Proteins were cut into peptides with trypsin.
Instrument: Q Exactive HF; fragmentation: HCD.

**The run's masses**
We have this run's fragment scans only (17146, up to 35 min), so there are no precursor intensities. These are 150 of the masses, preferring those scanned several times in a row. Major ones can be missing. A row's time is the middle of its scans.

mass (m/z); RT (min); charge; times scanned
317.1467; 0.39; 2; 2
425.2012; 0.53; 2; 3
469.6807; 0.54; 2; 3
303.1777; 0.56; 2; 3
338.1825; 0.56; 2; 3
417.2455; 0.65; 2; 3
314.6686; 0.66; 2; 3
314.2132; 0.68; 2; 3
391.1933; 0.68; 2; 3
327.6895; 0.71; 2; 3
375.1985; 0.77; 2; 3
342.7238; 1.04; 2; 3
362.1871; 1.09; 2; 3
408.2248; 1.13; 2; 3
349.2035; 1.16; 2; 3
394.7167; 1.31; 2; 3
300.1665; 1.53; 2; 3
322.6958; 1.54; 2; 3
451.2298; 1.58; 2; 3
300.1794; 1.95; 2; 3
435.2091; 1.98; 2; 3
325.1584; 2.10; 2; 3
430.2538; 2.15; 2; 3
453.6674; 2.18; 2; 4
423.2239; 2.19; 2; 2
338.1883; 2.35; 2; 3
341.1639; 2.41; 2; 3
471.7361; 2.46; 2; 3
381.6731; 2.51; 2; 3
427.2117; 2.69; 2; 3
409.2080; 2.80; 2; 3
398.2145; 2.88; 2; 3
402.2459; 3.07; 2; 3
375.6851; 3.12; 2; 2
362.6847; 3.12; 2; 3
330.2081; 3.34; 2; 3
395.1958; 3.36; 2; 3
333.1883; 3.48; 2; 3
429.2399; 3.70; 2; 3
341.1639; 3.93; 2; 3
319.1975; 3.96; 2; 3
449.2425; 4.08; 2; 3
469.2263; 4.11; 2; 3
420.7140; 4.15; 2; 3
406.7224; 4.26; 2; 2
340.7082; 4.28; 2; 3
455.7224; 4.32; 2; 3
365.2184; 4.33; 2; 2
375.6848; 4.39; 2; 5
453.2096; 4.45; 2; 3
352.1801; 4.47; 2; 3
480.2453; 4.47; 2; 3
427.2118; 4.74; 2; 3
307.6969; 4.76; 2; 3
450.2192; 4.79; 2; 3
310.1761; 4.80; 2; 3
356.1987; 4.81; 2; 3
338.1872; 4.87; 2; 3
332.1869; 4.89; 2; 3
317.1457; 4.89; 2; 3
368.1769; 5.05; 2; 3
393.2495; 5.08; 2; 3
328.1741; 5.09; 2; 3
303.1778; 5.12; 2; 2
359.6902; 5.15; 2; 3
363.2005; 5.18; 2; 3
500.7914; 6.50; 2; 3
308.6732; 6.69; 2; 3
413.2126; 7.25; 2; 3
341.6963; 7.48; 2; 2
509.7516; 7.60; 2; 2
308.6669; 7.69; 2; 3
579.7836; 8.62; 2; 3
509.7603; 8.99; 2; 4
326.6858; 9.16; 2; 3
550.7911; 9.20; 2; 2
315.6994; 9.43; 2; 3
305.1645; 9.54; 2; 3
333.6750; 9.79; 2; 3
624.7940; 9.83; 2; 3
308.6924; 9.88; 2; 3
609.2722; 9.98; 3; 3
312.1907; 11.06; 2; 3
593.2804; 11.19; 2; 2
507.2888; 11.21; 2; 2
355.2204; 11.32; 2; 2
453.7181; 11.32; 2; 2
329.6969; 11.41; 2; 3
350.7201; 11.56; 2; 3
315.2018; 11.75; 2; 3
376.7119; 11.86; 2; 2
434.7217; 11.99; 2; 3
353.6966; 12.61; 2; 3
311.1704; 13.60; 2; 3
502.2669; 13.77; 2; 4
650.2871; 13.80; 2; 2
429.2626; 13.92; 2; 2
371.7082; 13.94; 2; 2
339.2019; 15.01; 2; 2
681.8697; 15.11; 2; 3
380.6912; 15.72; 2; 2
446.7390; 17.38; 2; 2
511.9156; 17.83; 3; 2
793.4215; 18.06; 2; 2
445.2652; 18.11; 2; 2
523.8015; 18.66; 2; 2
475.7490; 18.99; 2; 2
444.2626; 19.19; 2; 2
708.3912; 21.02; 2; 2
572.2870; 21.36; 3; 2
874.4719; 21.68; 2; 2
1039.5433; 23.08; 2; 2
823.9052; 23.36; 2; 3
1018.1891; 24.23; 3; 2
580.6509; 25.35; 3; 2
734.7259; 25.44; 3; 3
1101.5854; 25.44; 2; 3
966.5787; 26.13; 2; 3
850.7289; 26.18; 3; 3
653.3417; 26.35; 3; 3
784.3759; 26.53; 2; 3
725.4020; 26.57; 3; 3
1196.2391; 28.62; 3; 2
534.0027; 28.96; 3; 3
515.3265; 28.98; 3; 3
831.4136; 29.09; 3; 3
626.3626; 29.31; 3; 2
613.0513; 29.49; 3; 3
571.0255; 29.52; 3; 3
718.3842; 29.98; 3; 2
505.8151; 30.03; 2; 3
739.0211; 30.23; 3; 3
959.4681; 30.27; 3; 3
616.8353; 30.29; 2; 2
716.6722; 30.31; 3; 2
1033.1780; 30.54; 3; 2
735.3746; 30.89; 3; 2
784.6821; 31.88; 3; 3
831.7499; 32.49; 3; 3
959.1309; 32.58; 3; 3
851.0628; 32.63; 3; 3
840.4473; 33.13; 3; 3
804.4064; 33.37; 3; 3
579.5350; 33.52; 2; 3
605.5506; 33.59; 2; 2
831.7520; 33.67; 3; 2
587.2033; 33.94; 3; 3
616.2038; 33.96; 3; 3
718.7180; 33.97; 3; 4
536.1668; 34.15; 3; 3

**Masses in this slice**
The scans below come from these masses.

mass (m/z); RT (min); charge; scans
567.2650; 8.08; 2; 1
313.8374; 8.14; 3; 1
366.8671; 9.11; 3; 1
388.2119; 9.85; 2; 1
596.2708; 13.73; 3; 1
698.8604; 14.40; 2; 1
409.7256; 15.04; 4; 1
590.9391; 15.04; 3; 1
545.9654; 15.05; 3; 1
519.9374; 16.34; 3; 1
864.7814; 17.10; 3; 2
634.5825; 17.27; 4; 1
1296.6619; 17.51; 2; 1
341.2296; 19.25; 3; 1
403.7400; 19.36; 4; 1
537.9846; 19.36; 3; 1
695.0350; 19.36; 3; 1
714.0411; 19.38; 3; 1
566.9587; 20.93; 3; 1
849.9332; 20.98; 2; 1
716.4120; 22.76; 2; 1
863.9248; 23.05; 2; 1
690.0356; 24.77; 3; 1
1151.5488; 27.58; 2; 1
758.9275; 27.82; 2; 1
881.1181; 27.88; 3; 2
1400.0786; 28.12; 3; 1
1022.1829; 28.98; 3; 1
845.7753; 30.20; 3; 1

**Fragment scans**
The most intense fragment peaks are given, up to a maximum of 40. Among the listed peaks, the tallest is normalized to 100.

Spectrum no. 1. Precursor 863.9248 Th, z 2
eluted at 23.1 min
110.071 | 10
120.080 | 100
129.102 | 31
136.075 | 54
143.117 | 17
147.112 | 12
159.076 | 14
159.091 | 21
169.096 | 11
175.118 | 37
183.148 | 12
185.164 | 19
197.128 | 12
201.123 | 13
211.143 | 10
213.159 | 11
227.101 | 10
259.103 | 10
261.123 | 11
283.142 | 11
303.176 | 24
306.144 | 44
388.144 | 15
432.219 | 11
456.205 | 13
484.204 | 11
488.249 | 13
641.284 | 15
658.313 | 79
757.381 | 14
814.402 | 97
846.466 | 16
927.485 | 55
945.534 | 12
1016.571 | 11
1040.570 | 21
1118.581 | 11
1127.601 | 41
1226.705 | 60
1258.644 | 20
Interpretation: TGFYMSLIGVPEEQR
Confidence in the match: 99%
Assignments: imm. F (120.080) | imm. Y (136.075) | b_2 (159.076) | y_1 (175.118) | internal VP (197.128) | internal SL (201.123) | internal PE (227.101) | y_2 (303.176) | b_3 (306.144) | y_3 (432.219) | internal PEEQ (484.204) | y_5-17 (641.284) | y_5 (658.313) | y_6 (757.381) | y_7 (814.402) | y_8 (927.485) | y_9 (1040.570) | y_10 (1127.601) | y_11 (1258.644)

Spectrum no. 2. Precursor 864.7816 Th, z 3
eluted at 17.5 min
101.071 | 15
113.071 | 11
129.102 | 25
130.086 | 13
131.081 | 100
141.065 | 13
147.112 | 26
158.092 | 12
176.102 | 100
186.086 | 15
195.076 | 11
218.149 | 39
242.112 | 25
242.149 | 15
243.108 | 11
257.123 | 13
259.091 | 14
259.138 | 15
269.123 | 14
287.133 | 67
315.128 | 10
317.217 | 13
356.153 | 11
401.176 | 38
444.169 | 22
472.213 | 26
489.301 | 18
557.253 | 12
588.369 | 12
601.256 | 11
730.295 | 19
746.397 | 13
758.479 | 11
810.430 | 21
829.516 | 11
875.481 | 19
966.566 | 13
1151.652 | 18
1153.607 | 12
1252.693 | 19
Interpretation: [Carbamidomethyl]-TQNAEEIIQQQTGGAHAAVVTAVAK
Confidence in the match: 75%
Other candidates: something unlisted (25%)
Assignments: imm. Q (101.071) | y_1-18 (129.102) | y_1-17 (130.086) | a_1 (131.081) | y_1 (147.112) | internal NA-28 (158.092) | internal NA (186.086) | y_2 (218.149) | internal IQ (242.149) | internal QN (243.108) | internal QQ (257.123) | internal EE (259.091) | a_2 (259.138) | b_2-18 (269.123) | b_2 (287.133) | internal NAE (315.128) | y_3 (317.217) | b_3 (401.176) | internal NAEE (444.169) | b_4 (472.213) | y_5 (489.301) | y_6 (588.369) | b_5 (601.256) | b_6 (730.295) | y_16-17^2 (746.397) | y_8 (758.479) | y_17-17^2 (810.430) | y_9 (829.516) | y_18^2 (875.481) | y_10 (966.566) | y_13 (1151.652) | y_23^2 (1153.607) | y_14 (1252.693)

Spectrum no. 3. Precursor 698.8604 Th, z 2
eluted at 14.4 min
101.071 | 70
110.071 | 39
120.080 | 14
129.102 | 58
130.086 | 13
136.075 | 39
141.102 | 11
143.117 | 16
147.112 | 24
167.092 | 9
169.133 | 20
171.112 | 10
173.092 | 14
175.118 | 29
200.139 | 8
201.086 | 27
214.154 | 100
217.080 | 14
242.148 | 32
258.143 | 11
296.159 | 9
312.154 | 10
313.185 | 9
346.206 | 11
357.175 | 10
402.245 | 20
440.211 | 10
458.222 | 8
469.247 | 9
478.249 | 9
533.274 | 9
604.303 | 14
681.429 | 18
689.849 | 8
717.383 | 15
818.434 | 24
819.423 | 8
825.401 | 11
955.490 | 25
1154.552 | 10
Interpretation: EALQHTLSDLNR
Confidence in the match: 99%
Assignments: imm. Q (101.071) | imm. H (110.071) | a_2 (173.092) | y_1 (175.118) | b_2 (201.086) | b_3-18 (296.159) | internal ALQ (313.185) | y_3 (402.245) | y_8-18^2 (469.247) | y_8^2 (478.249) | y_9-18^2 (533.274) | y_5 (604.303) | precursor-18^2 (689.849) | y_6 (717.383) | y_7 (818.434) | y_8 (955.490)

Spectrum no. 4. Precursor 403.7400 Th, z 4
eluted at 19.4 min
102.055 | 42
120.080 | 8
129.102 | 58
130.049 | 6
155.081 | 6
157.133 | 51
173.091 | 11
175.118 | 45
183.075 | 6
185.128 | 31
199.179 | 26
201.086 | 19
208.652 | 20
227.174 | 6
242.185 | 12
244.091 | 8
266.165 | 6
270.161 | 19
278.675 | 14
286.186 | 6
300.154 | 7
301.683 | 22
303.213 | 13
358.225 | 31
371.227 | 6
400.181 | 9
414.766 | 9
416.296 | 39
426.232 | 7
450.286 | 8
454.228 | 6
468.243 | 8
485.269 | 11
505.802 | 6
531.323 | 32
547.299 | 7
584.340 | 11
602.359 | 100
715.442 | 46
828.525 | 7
Interpretation: LKENVEALIADLKR
Confidence in the match: 99%
Assignments: imm. E (102.055) | internal AL-28 (157.133) | internal EA-28 (173.091) | y_1 (175.118) | internal EA-18 (183.075) | internal AL (185.128) | internal LI-28 (199.179) | internal EA (201.086) | y_3^2 (208.652) | internal LI (227.174) | b_2 (242.185) | internal EN (244.091) | y_4^2 (266.165) | y_2-17 (286.186) | internal VEA (300.154) | y_5^2 (301.683) | y_2 (303.213) | y_6^2 (358.225) | b_3 (371.227) | y_7^2 (414.766) | y_3 (416.296) | y_8^2 (450.286) | b_4-17 (468.243) | b_4 (485.269) | y_4 (531.323) | b_5 (584.340) | y_5 (602.359) | y_6 (715.442) | y_7 (828.525)

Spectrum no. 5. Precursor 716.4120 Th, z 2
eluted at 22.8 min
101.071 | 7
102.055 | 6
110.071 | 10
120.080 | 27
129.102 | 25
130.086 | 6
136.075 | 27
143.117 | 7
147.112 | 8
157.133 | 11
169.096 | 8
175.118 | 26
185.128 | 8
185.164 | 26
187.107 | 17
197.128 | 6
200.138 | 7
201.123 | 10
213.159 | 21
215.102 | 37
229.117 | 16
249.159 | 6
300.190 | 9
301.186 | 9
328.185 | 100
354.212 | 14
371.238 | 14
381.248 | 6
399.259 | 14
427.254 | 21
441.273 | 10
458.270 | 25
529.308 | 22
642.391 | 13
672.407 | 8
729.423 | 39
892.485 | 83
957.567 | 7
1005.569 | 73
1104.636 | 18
Interpretation: VDLVIYSLASPVR
Confidence in the match: 99%
Assignments: imm. Y (136.075) | internal LA-28 (157.133) | y_1 (175.118) | internal LA (185.128) | internal LV-28 (185.164) | a_2 (187.107) | internal PV (197.128) | internal SL (201.123) | internal LV (213.159) | b_2 (215.102) | internal DL (229.117) | a_3 (300.190) | b_3 (328.185) | y_3-17 (354.212) | y_3 (371.238) | a_4 (399.259) | b_4 (427.254) | y_4 (458.270) | y_5 (529.308) | y_6 (642.391) | y_7 (729.423) | y_8 (892.485) | y_9 (1005.569) | y_10 (1104.636)

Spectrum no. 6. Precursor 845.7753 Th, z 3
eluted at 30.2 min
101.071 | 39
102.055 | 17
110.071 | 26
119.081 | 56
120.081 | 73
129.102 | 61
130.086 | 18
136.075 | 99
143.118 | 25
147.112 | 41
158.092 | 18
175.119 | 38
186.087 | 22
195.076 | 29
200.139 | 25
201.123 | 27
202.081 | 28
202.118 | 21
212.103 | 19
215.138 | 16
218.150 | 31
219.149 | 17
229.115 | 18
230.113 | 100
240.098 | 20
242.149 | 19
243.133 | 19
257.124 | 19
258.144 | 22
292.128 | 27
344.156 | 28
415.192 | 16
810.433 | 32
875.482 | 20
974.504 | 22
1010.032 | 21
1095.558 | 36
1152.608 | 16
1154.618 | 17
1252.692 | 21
Interpretation: TQNAEEIIQQQTGGAHAAVVTAVAK
Confidence in the match: 90%
Assignments: imm. Q (101.071) | imm. E (102.055) | imm. H (110.071) | y_1-18 (129.102) | y_1-17 (130.086) | y_1 (147.112) | internal GGA (186.087) | y_2-18 (200.139) | y_2-17 (201.123) | a_2 (202.118) | b_2-18 (212.103) | y_2 (218.150) | b_2 (230.113) | internal AAV (242.149) | b_3 (344.156) | b_4 (415.192) | y_17-17^2 (810.433) | y_18^2 (875.482) | y_14 (1252.692)

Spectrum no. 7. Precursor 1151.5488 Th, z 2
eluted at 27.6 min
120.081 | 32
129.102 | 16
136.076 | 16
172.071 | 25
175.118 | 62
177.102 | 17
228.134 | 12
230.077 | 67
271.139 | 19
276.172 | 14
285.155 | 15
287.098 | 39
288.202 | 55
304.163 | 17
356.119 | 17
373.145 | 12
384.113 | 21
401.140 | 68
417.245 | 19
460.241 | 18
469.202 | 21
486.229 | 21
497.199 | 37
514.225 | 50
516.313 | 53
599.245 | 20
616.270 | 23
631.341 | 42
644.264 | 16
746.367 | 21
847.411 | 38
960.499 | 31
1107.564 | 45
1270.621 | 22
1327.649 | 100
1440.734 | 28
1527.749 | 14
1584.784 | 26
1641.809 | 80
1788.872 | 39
Interpretation: NDGNLFGGSIGYFLTDDVELR
Confidence in the match: 99%
Assignments: imm. F (120.081) | imm. Y (136.076) | internal GN (172.071) | y_1 (175.118) | internal NL (228.134) | b_2 (230.077) | internal GNL (285.155) | b_3 (287.098) | y_2 (288.202) | a_4 (373.145) | b_4-17 (384.113) | b_4 (401.140) | y_3 (417.245) | a_5 (486.229) | b_5-17 (497.199) | b_5 (514.225) | y_4 (516.313) | y_5 (631.341) | b_6-17 (644.264) | y_6 (746.367) | y_7 (847.411) | y_8 (960.499) | y_9 (1107.564) | y_10 (1270.621) | y_11 (1327.649) | y_12 (1440.734) | y_14 (1584.784) | y_15 (1641.809) | y_16 (1788.872)

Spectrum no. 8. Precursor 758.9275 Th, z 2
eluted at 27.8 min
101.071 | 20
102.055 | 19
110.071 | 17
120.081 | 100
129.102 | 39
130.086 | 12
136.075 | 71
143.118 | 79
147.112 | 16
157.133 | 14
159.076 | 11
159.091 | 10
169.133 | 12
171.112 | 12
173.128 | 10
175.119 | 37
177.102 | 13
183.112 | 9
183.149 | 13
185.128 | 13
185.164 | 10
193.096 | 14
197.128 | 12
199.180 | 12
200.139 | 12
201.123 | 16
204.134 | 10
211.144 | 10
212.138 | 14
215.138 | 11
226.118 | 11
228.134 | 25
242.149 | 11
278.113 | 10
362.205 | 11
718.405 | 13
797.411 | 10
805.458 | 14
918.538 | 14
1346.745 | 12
Interpretation: [Carbamidomethyl]-LGGNSLLDLVVFGR
Confidence in the match: 30%
Other candidates: something unlisted (70%)
Assignments: imm. F (120.081) | a_1 (143.118) | b_1 (171.112) | y_1 (175.119) | a_2 (200.139) | b_2 (228.134) | y_7 (805.458) | y_8 (918.538) | y_13 (1346.745)

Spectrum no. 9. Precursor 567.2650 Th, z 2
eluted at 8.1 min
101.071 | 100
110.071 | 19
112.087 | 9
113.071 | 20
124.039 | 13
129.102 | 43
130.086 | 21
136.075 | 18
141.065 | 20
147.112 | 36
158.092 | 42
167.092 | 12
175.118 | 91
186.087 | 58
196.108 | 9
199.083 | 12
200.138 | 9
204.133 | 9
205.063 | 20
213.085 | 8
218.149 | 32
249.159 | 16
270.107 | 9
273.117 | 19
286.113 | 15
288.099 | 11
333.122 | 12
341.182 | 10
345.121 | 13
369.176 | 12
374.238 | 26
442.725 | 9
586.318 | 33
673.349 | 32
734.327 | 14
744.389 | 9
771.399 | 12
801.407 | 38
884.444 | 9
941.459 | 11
Interpretation: [Carbamidomethyl]-AGM[Oxidation]GASPDGVAK
Confidence in the match: 75%
Other candidates: something unlisted (25%)
Assignments: a_1 (101.071) | y_1-18 (129.102) | y_1-17 (130.086) | y_1 (147.112) | a_2 (158.092) | b_2 (186.087) | y_2-18 (200.138) | internal GM[Oxidation] (205.063) | internal PD (213.085) | y_2 (218.149) | internal PDG (270.107) | b_3 (333.122) | internal PDGV (369.176) | y_4 (374.238) | y_6 (586.318) | y_7 (673.349) | y_8 (744.389) | y_9 (801.407) | y_10-64 (884.444) | y_11-64 (941.459)

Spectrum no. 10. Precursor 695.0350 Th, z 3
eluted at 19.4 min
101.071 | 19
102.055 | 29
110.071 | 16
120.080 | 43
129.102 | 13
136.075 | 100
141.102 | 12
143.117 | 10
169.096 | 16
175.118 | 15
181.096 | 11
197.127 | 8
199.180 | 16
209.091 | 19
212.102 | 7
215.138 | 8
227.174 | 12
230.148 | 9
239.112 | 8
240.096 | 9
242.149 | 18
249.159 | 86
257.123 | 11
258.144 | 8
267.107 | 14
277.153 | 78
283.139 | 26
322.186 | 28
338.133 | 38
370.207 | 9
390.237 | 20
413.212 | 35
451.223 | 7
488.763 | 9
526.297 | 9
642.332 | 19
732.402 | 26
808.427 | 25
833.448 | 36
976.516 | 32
Interpretation: YLILQQFSNPANPAIHEK
Confidence in the match: 90%
Assignments: imm. Q (101.071) | imm. E (102.055) | imm. H (110.071) | imm. F (120.080) | y_1-18 (129.102) | imm. Y (136.075) | internal PA-28 (141.102) | internal PA (169.096) | internal LI-28 (199.180) | internal NP (212.102) | internal LI (227.174) | internal HE-28 (239.112) | internal LQ (242.149) | a_2 (249.159) | internal QQ (257.123) | y_2-18 (258.144) | internal HE (267.107) | b_2 (277.153) | internal NPA (283.139) | internal AIH (322.186) | internal LQQ (370.207) | b_3 (390.237) | y_3 (413.212) | y_9^2 (488.763) | y_4 (526.297) | y_7 (808.427) | y_9 (976.516)

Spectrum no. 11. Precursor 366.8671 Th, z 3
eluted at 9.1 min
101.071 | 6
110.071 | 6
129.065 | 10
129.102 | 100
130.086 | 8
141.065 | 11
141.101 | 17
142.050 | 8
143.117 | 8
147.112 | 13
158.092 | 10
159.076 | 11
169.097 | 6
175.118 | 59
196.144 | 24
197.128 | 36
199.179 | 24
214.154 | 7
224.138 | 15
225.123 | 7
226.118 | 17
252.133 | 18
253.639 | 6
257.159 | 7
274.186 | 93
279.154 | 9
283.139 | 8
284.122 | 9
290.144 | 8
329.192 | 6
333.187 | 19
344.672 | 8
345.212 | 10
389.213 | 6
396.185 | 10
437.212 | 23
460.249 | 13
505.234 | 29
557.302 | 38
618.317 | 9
Interpretation: QLGDKPADVR
Confidence in the match: 99%
Assignments: a_1 (101.071) | y_1-17 (158.092) | y_1 (175.118) | a_2 (214.154) | b_2-18 (224.138) | b_2-17 (225.123) | y_2-17 (257.159) | y_2 (274.186) | y_5^2 (279.154) | internal PAD (284.122) | y_3 (389.213) | b_4-18 (396.185) | y_4 (460.249) | y_5 (557.302)

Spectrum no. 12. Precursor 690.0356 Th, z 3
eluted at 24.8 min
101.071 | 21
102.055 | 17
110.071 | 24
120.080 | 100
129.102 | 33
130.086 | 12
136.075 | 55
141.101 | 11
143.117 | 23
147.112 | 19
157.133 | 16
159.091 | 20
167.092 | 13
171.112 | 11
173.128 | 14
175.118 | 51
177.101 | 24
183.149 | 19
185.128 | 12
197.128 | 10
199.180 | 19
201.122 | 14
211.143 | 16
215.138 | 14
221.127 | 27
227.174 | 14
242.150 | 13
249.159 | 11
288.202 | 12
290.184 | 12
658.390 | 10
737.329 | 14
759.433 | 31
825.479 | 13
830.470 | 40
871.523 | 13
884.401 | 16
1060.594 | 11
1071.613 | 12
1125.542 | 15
Interpretation: AWDHNLFIGALATQELIR
Confidence in the match: 99%
Assignments: imm. Q (101.071) | imm. E (102.055) | imm. H (110.071) | imm. F (120.080) | internal IG-28 (143.117) | internal AL-28 (157.133) | imm. W (159.091) | internal IG (171.112) | y_1 (175.118) | internal AL (185.128) | internal LI-28 (199.180) | internal LI (227.174) | internal IGA (242.150) | y_2 (288.202) | y_5 (658.390) | b_6 (737.329) | y_6 (759.433) | y_7 (830.470) | b_7 (884.401) | y_10 (1071.613) | b_10 (1125.542)

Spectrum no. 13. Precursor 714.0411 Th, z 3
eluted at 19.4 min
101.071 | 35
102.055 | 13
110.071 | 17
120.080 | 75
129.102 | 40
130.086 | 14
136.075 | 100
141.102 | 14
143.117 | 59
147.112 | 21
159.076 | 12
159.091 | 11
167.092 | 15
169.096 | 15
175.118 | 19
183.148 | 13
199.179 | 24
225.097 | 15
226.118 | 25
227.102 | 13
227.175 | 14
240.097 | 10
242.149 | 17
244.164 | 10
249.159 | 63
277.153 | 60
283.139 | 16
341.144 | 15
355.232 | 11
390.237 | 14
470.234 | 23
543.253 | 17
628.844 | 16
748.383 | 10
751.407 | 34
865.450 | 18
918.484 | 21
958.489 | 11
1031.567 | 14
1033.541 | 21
Interpretation: YLILQQFSNPANPAIH[Carbamidomethyl]EK
Confidence in the match: 35%
Other candidates: something unlisted (65%)
Assignments: imm. Q (101.071) | imm. E (102.055) | imm. H (110.071) | imm. F (120.080) | y_1-18 (129.102) | y_1-17 (130.086) | imm. Y (136.075) | internal PA-28 (141.102) | y_1 (147.112) | internal PA (169.096) | internal LI-28 (199.179) | internal LI (227.175) | internal LQ (242.149) | a_2 (249.159) | b_2 (277.153) | internal NPA (283.139) | internal ILQ (355.232) | b_3 (390.237) | y_3 (470.234) | y_6 (751.407) | y_7 (865.450) | y_8-18 (918.484) | y_9 (1033.541)

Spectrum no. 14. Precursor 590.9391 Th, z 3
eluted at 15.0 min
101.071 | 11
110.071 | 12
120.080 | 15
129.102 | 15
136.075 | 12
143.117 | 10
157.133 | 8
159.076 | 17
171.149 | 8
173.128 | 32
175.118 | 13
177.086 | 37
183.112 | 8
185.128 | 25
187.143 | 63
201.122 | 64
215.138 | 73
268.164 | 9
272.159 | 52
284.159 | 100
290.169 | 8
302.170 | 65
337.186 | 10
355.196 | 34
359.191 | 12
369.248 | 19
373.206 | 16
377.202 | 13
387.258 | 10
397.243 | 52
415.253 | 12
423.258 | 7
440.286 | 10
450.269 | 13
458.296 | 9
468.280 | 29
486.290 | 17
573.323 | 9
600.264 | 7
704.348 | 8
Interpretation: LDTEIGDADHGLNMNR
Confidence in the match: 60%
Other candidates: something unlisted (40%)
Assignments: imm. H (110.071) | y_1 (175.118) | a_2 (201.122) | a_3 (302.170) | y_11^2 (600.264) | y_6 (704.348)

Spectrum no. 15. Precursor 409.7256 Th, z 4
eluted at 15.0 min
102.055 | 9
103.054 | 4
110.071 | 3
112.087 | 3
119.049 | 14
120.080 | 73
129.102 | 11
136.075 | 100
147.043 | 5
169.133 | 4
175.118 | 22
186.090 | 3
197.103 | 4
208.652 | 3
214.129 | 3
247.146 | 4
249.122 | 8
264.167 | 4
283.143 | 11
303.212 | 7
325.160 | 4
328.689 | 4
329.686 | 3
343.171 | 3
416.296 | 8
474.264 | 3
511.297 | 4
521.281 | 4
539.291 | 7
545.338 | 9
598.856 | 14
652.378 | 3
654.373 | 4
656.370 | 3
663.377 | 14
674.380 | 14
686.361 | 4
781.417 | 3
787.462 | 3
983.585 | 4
Interpretation: YFEGRPVIEELKR
Confidence in the match: 99%
Assignments: imm. E (102.055) | imm. R-17 (112.087) | imm. F (120.080) | imm. Y (136.075) | y_1 (175.118) | y_3^2 (208.652) | internal GR (214.129) | y_4-18^2 (264.167) | a_2 (283.143) | y_2 (303.212) | internal EGR-18 (325.160) | y_5-18^2 (328.689) | internal EGR (343.171) | y_3 (416.296) | y_4 (545.338) | y_10^2 (598.856) | y_11-18^2 (654.373) | y_5-18 (656.370) | y_11^2 (663.377) | y_5 (674.380) | y_6 (787.462) | y_8 (983.585)

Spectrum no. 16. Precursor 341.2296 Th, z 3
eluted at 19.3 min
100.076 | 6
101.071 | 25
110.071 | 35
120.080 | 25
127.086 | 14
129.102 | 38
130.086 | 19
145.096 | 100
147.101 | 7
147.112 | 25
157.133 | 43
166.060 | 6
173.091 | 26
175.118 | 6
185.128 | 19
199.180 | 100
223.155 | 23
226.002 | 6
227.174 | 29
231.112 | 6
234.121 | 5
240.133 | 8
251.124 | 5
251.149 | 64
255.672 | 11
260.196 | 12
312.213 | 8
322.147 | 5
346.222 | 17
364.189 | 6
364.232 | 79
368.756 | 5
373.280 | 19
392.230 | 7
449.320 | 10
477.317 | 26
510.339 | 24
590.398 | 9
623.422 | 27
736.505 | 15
Interpretation: TALLIHLLK
Confidence in the match: 99%
Assignments: imm. H (110.071) | y_1-18 (129.102) | y_1-17 (130.086) | a_2 (145.096) | y_1 (147.112) | b_2 (173.091) | y_4^2 (255.672) | y_2 (260.196) | y_5^2 (312.213) | internal LIH (364.232) | y_6^2 (368.756) | y_3 (373.280) | internal LLIH (477.317) | y_4 (510.339) | y_5 (623.422) | y_6 (736.505)

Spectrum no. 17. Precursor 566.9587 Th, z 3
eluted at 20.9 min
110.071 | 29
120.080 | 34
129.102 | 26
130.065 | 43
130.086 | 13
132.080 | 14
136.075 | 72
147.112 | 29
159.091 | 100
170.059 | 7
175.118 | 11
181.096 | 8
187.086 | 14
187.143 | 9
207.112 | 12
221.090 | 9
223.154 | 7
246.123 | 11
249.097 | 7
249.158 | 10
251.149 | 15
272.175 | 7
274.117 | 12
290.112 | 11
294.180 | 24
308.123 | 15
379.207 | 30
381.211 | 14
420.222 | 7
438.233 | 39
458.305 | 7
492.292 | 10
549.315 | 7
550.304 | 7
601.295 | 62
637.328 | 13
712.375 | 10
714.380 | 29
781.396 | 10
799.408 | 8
Interpretation: IQHLGYSWLYGSFK
Confidence in the match: 99%
Assignments: imm. H (110.071) | imm. F (120.080) | y_1-18 (129.102) | y_1-17 (130.086) | imm. Y (136.075) | y_1 (147.112) | imm. W (159.091) | internal GY (221.090) | internal HL-28 (223.154) | internal SW-28 (246.123) | internal HL (251.149) | internal SW (274.117) | internal GYS-18 (290.112) | y_2 (294.180) | internal GYS (308.123) | b_3 (379.207) | y_3 (381.211) | y_4-18 (420.222) | y_4 (438.233) | b_4 (492.292) | b_5 (549.315) | y_5 (601.295) | b_6 (712.375) | y_6 (714.380) | b_7-18 (781.396) | b_7 (799.408)

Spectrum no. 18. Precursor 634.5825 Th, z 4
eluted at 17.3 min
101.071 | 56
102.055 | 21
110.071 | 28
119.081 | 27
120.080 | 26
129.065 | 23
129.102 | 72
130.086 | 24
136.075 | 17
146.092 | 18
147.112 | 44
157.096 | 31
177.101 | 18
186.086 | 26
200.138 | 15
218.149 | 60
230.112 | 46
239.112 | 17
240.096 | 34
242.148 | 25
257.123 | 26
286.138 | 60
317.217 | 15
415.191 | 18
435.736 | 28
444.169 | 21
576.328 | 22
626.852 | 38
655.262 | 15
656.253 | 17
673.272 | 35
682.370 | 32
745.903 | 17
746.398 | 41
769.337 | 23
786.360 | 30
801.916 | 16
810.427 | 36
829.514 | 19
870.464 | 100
Same neutral mass as scan 6, at another charge, but 13 min earlier. Recurring here: scan 6's b_2, b_4, y_1 and y_2.
Interpretation: TQNAEEIIQQQTGGAHAAVVTAVAK
Confidence in the match: 90%
Assignments: imm. Q (101.071) | imm. E (102.055) | imm. H (110.071) | internal GA (129.065) | y_1-18 (129.102) | y_1-17 (130.086) | y_1 (147.112) | internal NA (186.086) | y_2-18 (200.138) | y_2 (218.149) | b_2 (230.112) | internal IQ (242.148) | internal QQ (257.123) | y_3 (317.217) | b_4 (415.191) | internal NAEE (444.169) | y_13^2 (576.328) | y_14^2 (626.852) | b_6-18 (655.262) | b_6-17 (656.253) | b_6 (673.272) | y_15-17^2 (682.370) | y_16-18^2 (745.903) | y_16-17^2 (746.398) | b_7-17 (769.337) | b_7 (786.360) | y_17-17^2 (810.427) | y_9 (829.514)

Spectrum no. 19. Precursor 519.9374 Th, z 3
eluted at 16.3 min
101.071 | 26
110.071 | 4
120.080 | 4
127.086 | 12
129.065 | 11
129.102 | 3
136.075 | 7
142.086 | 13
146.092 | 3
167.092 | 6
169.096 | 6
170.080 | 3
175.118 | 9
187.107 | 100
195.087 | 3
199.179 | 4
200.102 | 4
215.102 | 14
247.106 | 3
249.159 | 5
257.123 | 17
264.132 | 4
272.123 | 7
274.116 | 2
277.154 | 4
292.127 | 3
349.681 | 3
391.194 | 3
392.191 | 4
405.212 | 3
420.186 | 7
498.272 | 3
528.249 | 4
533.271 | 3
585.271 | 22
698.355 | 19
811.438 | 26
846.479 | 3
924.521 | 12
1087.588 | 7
Interpretation: DVGAQYIIIGHSER
Confidence in the match: 99%
Assignments: imm. Q (101.071) | imm. H (110.071) | internal GA (129.065) | imm. Y (136.075) | internal GH-28 (167.092) | y_1 (175.118) | a_2 (187.107) | internal GH (195.087) | internal AQ (200.102) | b_2 (215.102) | internal YI-28 (249.159) | internal GAQ (257.123) | internal QY-28 (264.132) | b_3 (272.123) | internal YI (277.154) | internal QY (292.127) | y_6^2 (349.681) | y_3 (391.194) | internal QYI (405.212) | internal GAQY (420.186) | y_4 (528.249) | y_5 (585.271) | y_6 (698.355) | y_7 (811.438) | y_8 (924.521) | y_9 (1087.588)

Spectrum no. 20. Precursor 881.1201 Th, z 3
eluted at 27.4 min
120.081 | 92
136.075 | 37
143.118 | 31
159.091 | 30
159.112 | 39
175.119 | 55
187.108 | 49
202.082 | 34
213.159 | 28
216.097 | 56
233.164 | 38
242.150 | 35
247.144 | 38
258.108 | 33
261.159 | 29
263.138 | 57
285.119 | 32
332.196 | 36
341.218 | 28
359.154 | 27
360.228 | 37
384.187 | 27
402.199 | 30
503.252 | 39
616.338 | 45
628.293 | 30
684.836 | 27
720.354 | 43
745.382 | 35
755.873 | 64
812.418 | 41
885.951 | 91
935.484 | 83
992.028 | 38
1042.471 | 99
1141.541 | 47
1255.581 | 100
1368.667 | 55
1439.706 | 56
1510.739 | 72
Interpretation: VSNTEQLVFIAALNVC[Carbamidomethyl]HELAQER
Confidence in the match: 99%
Assignments: imm. F (120.081) | a_2 (159.112) | y_1 (175.119) | b_2 (187.108) | internal SN (202.082) | internal LV (213.159) | internal NT (216.097) | internal FI-28 (233.164) | internal QL (242.150) | internal VF (247.144) | internal EQ (258.108) | internal FI (261.159) | internal FIA (332.196) | internal QLV (341.218) | internal TEQ (359.154) | internal LVF (360.228) | b_4-18 (384.187) | b_4 (402.199) | y_4 (503.252) | y_5 (616.338) | y_10^2 (628.293) | y_11^2 (684.836) | y_12^2 (720.354) | y_6 (745.382) | y_13^2 (755.873) | y_14^2 (812.418) | y_15^2 (885.951) | y_16^2 (935.484) | y_17^2 (992.028) | y_8 (1042.471) | y_9 (1141.541) | y_10 (1255.581) | y_11 (1368.667) | y_12 (1439.706) | y_13 (1510.739)

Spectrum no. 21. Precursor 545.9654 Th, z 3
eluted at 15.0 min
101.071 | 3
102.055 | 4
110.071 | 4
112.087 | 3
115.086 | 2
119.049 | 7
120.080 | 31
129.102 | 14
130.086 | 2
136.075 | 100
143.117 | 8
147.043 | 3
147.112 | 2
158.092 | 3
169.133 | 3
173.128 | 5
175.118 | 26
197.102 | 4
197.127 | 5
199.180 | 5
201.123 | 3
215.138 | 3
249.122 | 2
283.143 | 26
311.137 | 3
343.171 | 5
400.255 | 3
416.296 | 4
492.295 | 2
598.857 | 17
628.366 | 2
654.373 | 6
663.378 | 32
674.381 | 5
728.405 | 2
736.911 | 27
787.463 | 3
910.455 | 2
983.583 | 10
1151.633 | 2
The same neutral mass as scan 15, at another charge and at about the same time. The peaks in common include that scan's y_1, y_3, y_5, y_6, y_8, y_10^2 and y_11^2.
Interpretation: YFEGRPVIEELKR
Confidence in the match: 99%
Assignments: imm. E (102.055) | imm. R-17 (112.087) | imm. F (120.080) | imm. Y (136.075) | y_1-17 (158.092) | internal PV-28 (169.133) | y_1 (175.118) | internal PV (197.127) | a_2 (283.143) | b_2 (311.137) | internal EGR (343.171) | y_3 (416.296) | y_8^2 (492.295) | y_10^2 (598.857) | y_11-18^2 (654.373) | y_11^2 (663.378) | y_5 (674.381) | y_12-17^2 (728.405) | y_12^2 (736.911) | y_6 (787.463) | y_8 (983.583)

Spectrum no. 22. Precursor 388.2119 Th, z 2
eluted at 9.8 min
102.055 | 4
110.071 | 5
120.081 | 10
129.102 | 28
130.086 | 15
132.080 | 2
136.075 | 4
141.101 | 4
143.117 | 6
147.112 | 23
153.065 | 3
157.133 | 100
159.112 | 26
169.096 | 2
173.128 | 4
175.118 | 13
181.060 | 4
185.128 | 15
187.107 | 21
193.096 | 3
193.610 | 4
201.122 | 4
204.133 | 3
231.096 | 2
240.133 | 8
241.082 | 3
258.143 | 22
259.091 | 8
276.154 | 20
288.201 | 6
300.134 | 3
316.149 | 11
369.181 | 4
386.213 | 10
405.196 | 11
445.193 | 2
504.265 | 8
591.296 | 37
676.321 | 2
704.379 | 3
Interpretation: ALSVEEK
Confidence in the match: 95%
Assignments: imm. E (102.055) | y_1-18 (129.102) | y_1-17 (130.086) | y_1 (147.112) | a_2 (157.133) | internal SV-28 (159.112) | internal SV-18 (169.096) | internal LS-28 (173.128) | b_2 (185.128) | internal SV (187.107) | internal LS (201.122) | internal EE-28 (231.096) | internal EE-18 (241.082) | y_2-18 (258.143) | internal EE (259.091) | y_2 (276.154) | internal SVE (316.149) | y_3 (405.196) | internal SVEE (445.193) | y_4 (504.265) | y_5 (591.296) | y_6 (704.379)

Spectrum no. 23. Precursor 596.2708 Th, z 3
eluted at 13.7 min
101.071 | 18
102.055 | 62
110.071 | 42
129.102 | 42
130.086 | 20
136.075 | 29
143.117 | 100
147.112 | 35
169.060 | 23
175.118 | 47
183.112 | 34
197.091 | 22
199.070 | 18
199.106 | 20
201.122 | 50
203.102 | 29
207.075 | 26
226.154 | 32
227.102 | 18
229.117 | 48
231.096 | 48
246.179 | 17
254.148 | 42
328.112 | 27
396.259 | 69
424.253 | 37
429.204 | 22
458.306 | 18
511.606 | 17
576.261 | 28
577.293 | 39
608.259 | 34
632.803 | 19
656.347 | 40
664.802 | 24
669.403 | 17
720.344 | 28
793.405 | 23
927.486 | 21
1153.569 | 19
Interpretation: LDTEIGDADHGLNM[Oxidation]NR
Confidence in the match: 90%
Assignments: imm. E (102.055) | imm. H (110.071) | y_1 (175.118) | a_2 (201.122) | b_2 (229.117) | y_7^2 (429.204) | y_11-64^2 (576.261) | y_11^2 (608.259) | y_12-64^2 (632.803) | y_6-64 (656.347) | y_12^2 (664.802) | y_6 (720.344) | y_7-64 (793.405)

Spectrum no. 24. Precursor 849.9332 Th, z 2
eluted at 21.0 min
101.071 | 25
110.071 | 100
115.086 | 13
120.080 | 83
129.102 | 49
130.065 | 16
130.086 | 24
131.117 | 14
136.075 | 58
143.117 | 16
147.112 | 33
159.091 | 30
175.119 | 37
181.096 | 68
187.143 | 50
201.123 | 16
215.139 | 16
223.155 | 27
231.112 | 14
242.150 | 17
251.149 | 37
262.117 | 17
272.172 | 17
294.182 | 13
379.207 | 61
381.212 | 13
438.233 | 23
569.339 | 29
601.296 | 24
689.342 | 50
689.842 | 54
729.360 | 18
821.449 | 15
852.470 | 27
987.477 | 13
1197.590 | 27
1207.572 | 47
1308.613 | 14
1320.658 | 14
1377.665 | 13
Same neutral mass as scan 17, in a different charge state and at about the same time. Shared peaks include that scan's b_3, y_1, y_2, y_3, y_4 and y_5.
Interpretation: IQHLGYSWLYGSFK
Confidence in the match: 99%
Assignments: imm. Q (101.071) | imm. H (110.071) | imm. F (120.080) | y_1-18 (129.102) | y_1-17 (130.086) | imm. Y (136.075) | y_1 (147.112) | imm. W (159.091) | internal HL-28 (223.155) | b_2 (242.150) | internal HL (251.149) | y_2 (294.182) | b_3 (379.207) | y_3 (381.212) | y_4 (438.233) | y_5 (601.296) | y_12^2 (729.360) | y_10 (1207.572) | y_11 (1320.658)

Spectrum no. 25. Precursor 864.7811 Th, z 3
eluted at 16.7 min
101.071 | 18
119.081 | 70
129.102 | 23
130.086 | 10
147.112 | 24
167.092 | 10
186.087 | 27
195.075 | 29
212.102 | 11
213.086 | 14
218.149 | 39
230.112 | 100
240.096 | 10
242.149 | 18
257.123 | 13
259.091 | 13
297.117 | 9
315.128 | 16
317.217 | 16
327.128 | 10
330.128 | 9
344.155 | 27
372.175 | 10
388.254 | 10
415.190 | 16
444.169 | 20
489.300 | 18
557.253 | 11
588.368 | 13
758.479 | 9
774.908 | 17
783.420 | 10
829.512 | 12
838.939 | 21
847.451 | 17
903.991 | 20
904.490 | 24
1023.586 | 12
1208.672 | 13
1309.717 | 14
Relative to scan 6, the neutral mass is about 57.02 Da heavier. Shared peaks include scan 6's b_2, b_3, b_4, y_1 and y_2. Shifted by that mass, divided by the ion's charge: scan 6's y_14 to 1309.717, y_18^2 to 903.991.
Interpretation: TQNAEEIIQQQTGGAH[Carbamidomethyl]AAVVTAVAK
Confidence in the match: 90%
Assignments: imm. Q (101.071) | y_1-18 (129.102) | y_1-17 (130.086) | y_1 (147.112) | internal NA (186.087) | b_2-18 (212.102) | b_2-17 (213.086) | y_2 (218.149) | b_2 (230.112) | internal IQ (242.149) | internal QQ (257.123) | internal EE (259.091) | internal NAE-18 (297.117) | internal NAE (315.128) | y_3 (317.217) | b_3-17 (327.128) | internal AEE (330.128) | b_3 (344.155) | internal EEI (372.175) | y_4 (388.254) | b_4 (415.190) | internal NAEE (444.169) | y_5 (489.300) | y_6 (588.368) | y_8 (758.479) | y_16-17^2 (774.908) | y_16^2 (783.420) | y_9 (829.512) | y_17-17^2 (838.939) | y_17^2 (847.451) | y_18^2 (903.991) | y_18^2 isotope (904.490) | y_10 (1023.586) | y_13 (1208.672) | y_14 (1309.717)

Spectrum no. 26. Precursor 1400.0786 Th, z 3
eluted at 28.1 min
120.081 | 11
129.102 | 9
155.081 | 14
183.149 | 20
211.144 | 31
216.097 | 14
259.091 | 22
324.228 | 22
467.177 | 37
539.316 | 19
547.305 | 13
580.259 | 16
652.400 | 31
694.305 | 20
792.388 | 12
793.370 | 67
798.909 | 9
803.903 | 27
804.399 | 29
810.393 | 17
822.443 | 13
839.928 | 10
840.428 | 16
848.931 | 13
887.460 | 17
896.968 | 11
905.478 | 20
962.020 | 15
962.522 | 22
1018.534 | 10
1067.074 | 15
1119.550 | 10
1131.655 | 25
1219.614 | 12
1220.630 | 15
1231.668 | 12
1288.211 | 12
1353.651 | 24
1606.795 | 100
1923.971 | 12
Interpretation: QPEELNVPVIGGHSGVTILPLLSQIPGVSFTDQEVADLTK
Confidence in the match: 60%
Other candidates: something unlisted (40%)
Assignments: imm. F (120.081) | y_1-18 (129.102) | internal PG (155.081) | internal LP-28 (183.149) | internal LP (211.144) | internal SQ (216.097) | internal EE (259.091) | internal ILP (324.228) | b_4-17 (467.177) | internal PLLSQ (539.316) | y_5 (547.305) | b_5-17 (580.259) | internal PLLSQI (652.400) | b_6-17 (694.305) | b_7-18 (792.388) | b_7-17 (793.370) | b_16-17^2 (798.909) | y_15^2 (803.903) | y_15^2 isotope (804.399) | b_7 (810.393) | b_17-18^2 (848.931) | b_18-18^2 (905.478) | b_19-18^2 (962.020) | b_19-17^2 (962.522) | b_21-18^2 (1067.074) | y_10 (1119.550) | b_24-17^2 (1231.668) | b_25-17^2 (1288.211) | y_12 (1353.651) | y_15 (1606.795)

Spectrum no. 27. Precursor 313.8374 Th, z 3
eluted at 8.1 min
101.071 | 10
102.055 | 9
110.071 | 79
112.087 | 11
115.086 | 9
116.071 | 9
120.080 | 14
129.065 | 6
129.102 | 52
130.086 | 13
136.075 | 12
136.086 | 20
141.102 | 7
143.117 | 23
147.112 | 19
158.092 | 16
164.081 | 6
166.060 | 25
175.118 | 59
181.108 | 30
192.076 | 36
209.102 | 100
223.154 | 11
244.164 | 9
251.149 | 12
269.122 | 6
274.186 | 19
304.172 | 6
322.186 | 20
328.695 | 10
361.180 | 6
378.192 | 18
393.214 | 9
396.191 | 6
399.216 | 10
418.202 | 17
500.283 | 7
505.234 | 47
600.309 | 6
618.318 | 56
Interpretation: IAHLSGGER
Confidence in the match: 99%
Assignments: imm. E (102.055) | imm. H (110.071) | imm. R-17 (112.087) | y_1-17 (158.092) | y_1 (175.118) | b_3-18 (304.172) | b_3 (322.186) | y_3 (361.180) | y_7^2 (378.192) | y_4 (418.202) | y_5 (505.234) | y_6-18 (600.309) | y_6 (618.318)

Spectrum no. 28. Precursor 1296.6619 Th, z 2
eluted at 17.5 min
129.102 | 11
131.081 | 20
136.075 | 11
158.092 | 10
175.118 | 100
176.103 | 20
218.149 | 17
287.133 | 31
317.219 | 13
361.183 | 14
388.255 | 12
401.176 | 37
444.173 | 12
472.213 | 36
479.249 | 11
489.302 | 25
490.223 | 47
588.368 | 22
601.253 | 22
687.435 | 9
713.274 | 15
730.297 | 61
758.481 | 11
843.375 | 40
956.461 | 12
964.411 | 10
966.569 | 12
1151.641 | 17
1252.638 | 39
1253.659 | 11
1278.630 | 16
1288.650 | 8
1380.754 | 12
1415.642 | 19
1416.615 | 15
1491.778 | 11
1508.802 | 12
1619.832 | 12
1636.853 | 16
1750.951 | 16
Interpretation: [Carbamidomethyl]-TQNAEEIIQQQTGGAHAAVVTAVAK
Confidence in the match: 40%
Other candidates: something unlisted (60%)
Assignments: y_1-18 (129.102) | a_1 (131.081) | y_2 (218.149) | b_2 (287.133) | y_3 (317.219) | y_4 (388.255) | b_3 (401.176) | internal NAEE (444.173) | b_4 (472.213) | y_5 (489.302) | y_6 (588.368) | b_5 (601.253) | y_7 (687.435) | b_6-17 (713.274) | b_6 (730.297) | y_8 (758.481) | b_7 (843.375) | b_8 (956.461) | y_10 (966.569) | y_13 (1151.641) | y_15 (1380.754) | y_16-17 (1491.778) | y_16 (1508.802) | y_17-17 (1619.832) | y_17 (1636.853)

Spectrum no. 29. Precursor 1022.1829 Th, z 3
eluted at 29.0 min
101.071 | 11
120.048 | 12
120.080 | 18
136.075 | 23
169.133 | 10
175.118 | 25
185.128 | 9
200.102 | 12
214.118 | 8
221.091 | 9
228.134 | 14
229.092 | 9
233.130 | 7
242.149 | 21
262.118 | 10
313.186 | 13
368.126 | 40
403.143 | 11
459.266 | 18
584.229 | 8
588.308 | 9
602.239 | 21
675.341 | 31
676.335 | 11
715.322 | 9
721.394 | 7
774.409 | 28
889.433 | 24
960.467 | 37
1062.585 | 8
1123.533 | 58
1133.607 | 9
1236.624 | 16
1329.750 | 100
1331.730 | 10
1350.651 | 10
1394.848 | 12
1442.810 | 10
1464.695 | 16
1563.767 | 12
Interpretation: GYM[Oxidation]IGADGPVALQIVVNNLYADVSEGNLR
Confidence in the match: 99%
Assignments: imm. Q (101.071) | imm. Y (136.075) | y_1 (175.118) | internal AL (185.128) | internal VN (214.118) | b_2 (221.091) | internal NL (228.134) | internal NN (229.092) | internal LQ (242.149) | internal ALQ (313.186) | b_3 (368.126) | y_4 (459.266) | y_5 (588.308) | y_6 (675.341) | y_7 (774.409) | y_8 (889.433) | y_9 (960.467) | y_10 (1123.533) | y_21-18^2 (1133.607) | y_11 (1236.624) | y_12 (1350.651) | y_13 (1464.695) | y_14 (1563.767)

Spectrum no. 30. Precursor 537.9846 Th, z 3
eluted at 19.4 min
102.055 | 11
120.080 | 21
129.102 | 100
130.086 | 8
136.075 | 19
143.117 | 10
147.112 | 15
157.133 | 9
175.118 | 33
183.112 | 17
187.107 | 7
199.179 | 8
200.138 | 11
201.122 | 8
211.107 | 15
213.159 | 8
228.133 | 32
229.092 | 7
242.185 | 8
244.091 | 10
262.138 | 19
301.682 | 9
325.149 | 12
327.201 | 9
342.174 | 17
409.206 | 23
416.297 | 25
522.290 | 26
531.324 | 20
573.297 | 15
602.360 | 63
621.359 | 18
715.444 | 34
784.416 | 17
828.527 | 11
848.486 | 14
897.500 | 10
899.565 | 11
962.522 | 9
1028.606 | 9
The same neutral mass as scan 4, in a different charge state and at about the same time. Shared peaks include scan 4's b_2, y_1, y_3, y_4, y_5, y_5^2, y_6 and y_7.
Interpretation: LKENVEALIADLKR
Confidence in the match: 98%
Assignments: imm. E (102.055) | y_1 (175.118) | y_3-17^2 (200.138) | b_2 (242.185) | y_5^2 (301.682) | y_3 (416.297) | y_4 (531.324) | y_5 (602.360) | y_11^2 (621.359) | y_6 (715.444) | b_7 (784.416) | y_7 (828.527) | b_8 (897.500) | y_8 (899.565) | y_9 (1028.606)

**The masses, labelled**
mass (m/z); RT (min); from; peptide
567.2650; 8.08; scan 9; [Carbamidomethyl]-AGM[Oxidation]GASPDGVAK (uncertain)
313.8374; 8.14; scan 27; IAHLSGGER
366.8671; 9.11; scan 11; QLGDKPADVR
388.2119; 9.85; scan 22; ALSVEEK
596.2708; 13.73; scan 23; LDTEIGDADHGLNM[Oxidation]NR
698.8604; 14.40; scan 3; EALQHTLSDLNR
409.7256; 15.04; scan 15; YFEGRPVIEELKR
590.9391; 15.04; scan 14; LDTEIGDADHGLNMNR (uncertain)
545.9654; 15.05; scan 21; YFEGRPVIEELKR
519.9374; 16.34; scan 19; DVGAQYIIIGHSER
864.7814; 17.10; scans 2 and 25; TQNAEEIIQQQTGGAH[Carbamidomethyl]AAVVTAVAK
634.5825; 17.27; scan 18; TQNAEEIIQQQTGGAHAAVVTAVAK
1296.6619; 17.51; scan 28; [Carbamidomethyl]-TQNAEEIIQQQTGGAHAAVVTAVAK (only a guess)
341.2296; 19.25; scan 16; TALLIHLLK
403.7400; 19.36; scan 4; LKENVEALIADLKR
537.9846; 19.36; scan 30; LKENVEALIADLKR
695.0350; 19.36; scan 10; YLILQQFSNPANPAIHEK
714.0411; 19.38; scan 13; YLILQQFSNPANPAIH[Carbamidomethyl]EK (only a guess)
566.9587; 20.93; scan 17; IQHLGYSWLYGSFK
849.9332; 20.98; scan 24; IQHLGYSWLYGSFK
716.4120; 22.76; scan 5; VDLVIYSLASPVR
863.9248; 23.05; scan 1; TGFYMSLIGVPEEQR
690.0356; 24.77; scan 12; AWDHNLFIGALATQELIR
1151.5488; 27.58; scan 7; NDGNLFGGSIGYFLTDDVELR
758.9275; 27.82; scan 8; [Carbamidomethyl]-LGGNSLLDLVVFGR (only a guess)
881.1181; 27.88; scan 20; VSNTEQLVFIAALNVC[Carbamidomethyl]HELAQER
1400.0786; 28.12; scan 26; QPEELNVPVIGGHSGVTILPLLSQIPGVSFTDQEVADLTK (uncertain)
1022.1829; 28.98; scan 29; GYM[Oxidation]IGADGPVALQIVVNNLYADVSEGNLR
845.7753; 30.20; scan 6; TQNAEEIIQQQTGGAHAAVVTAVAK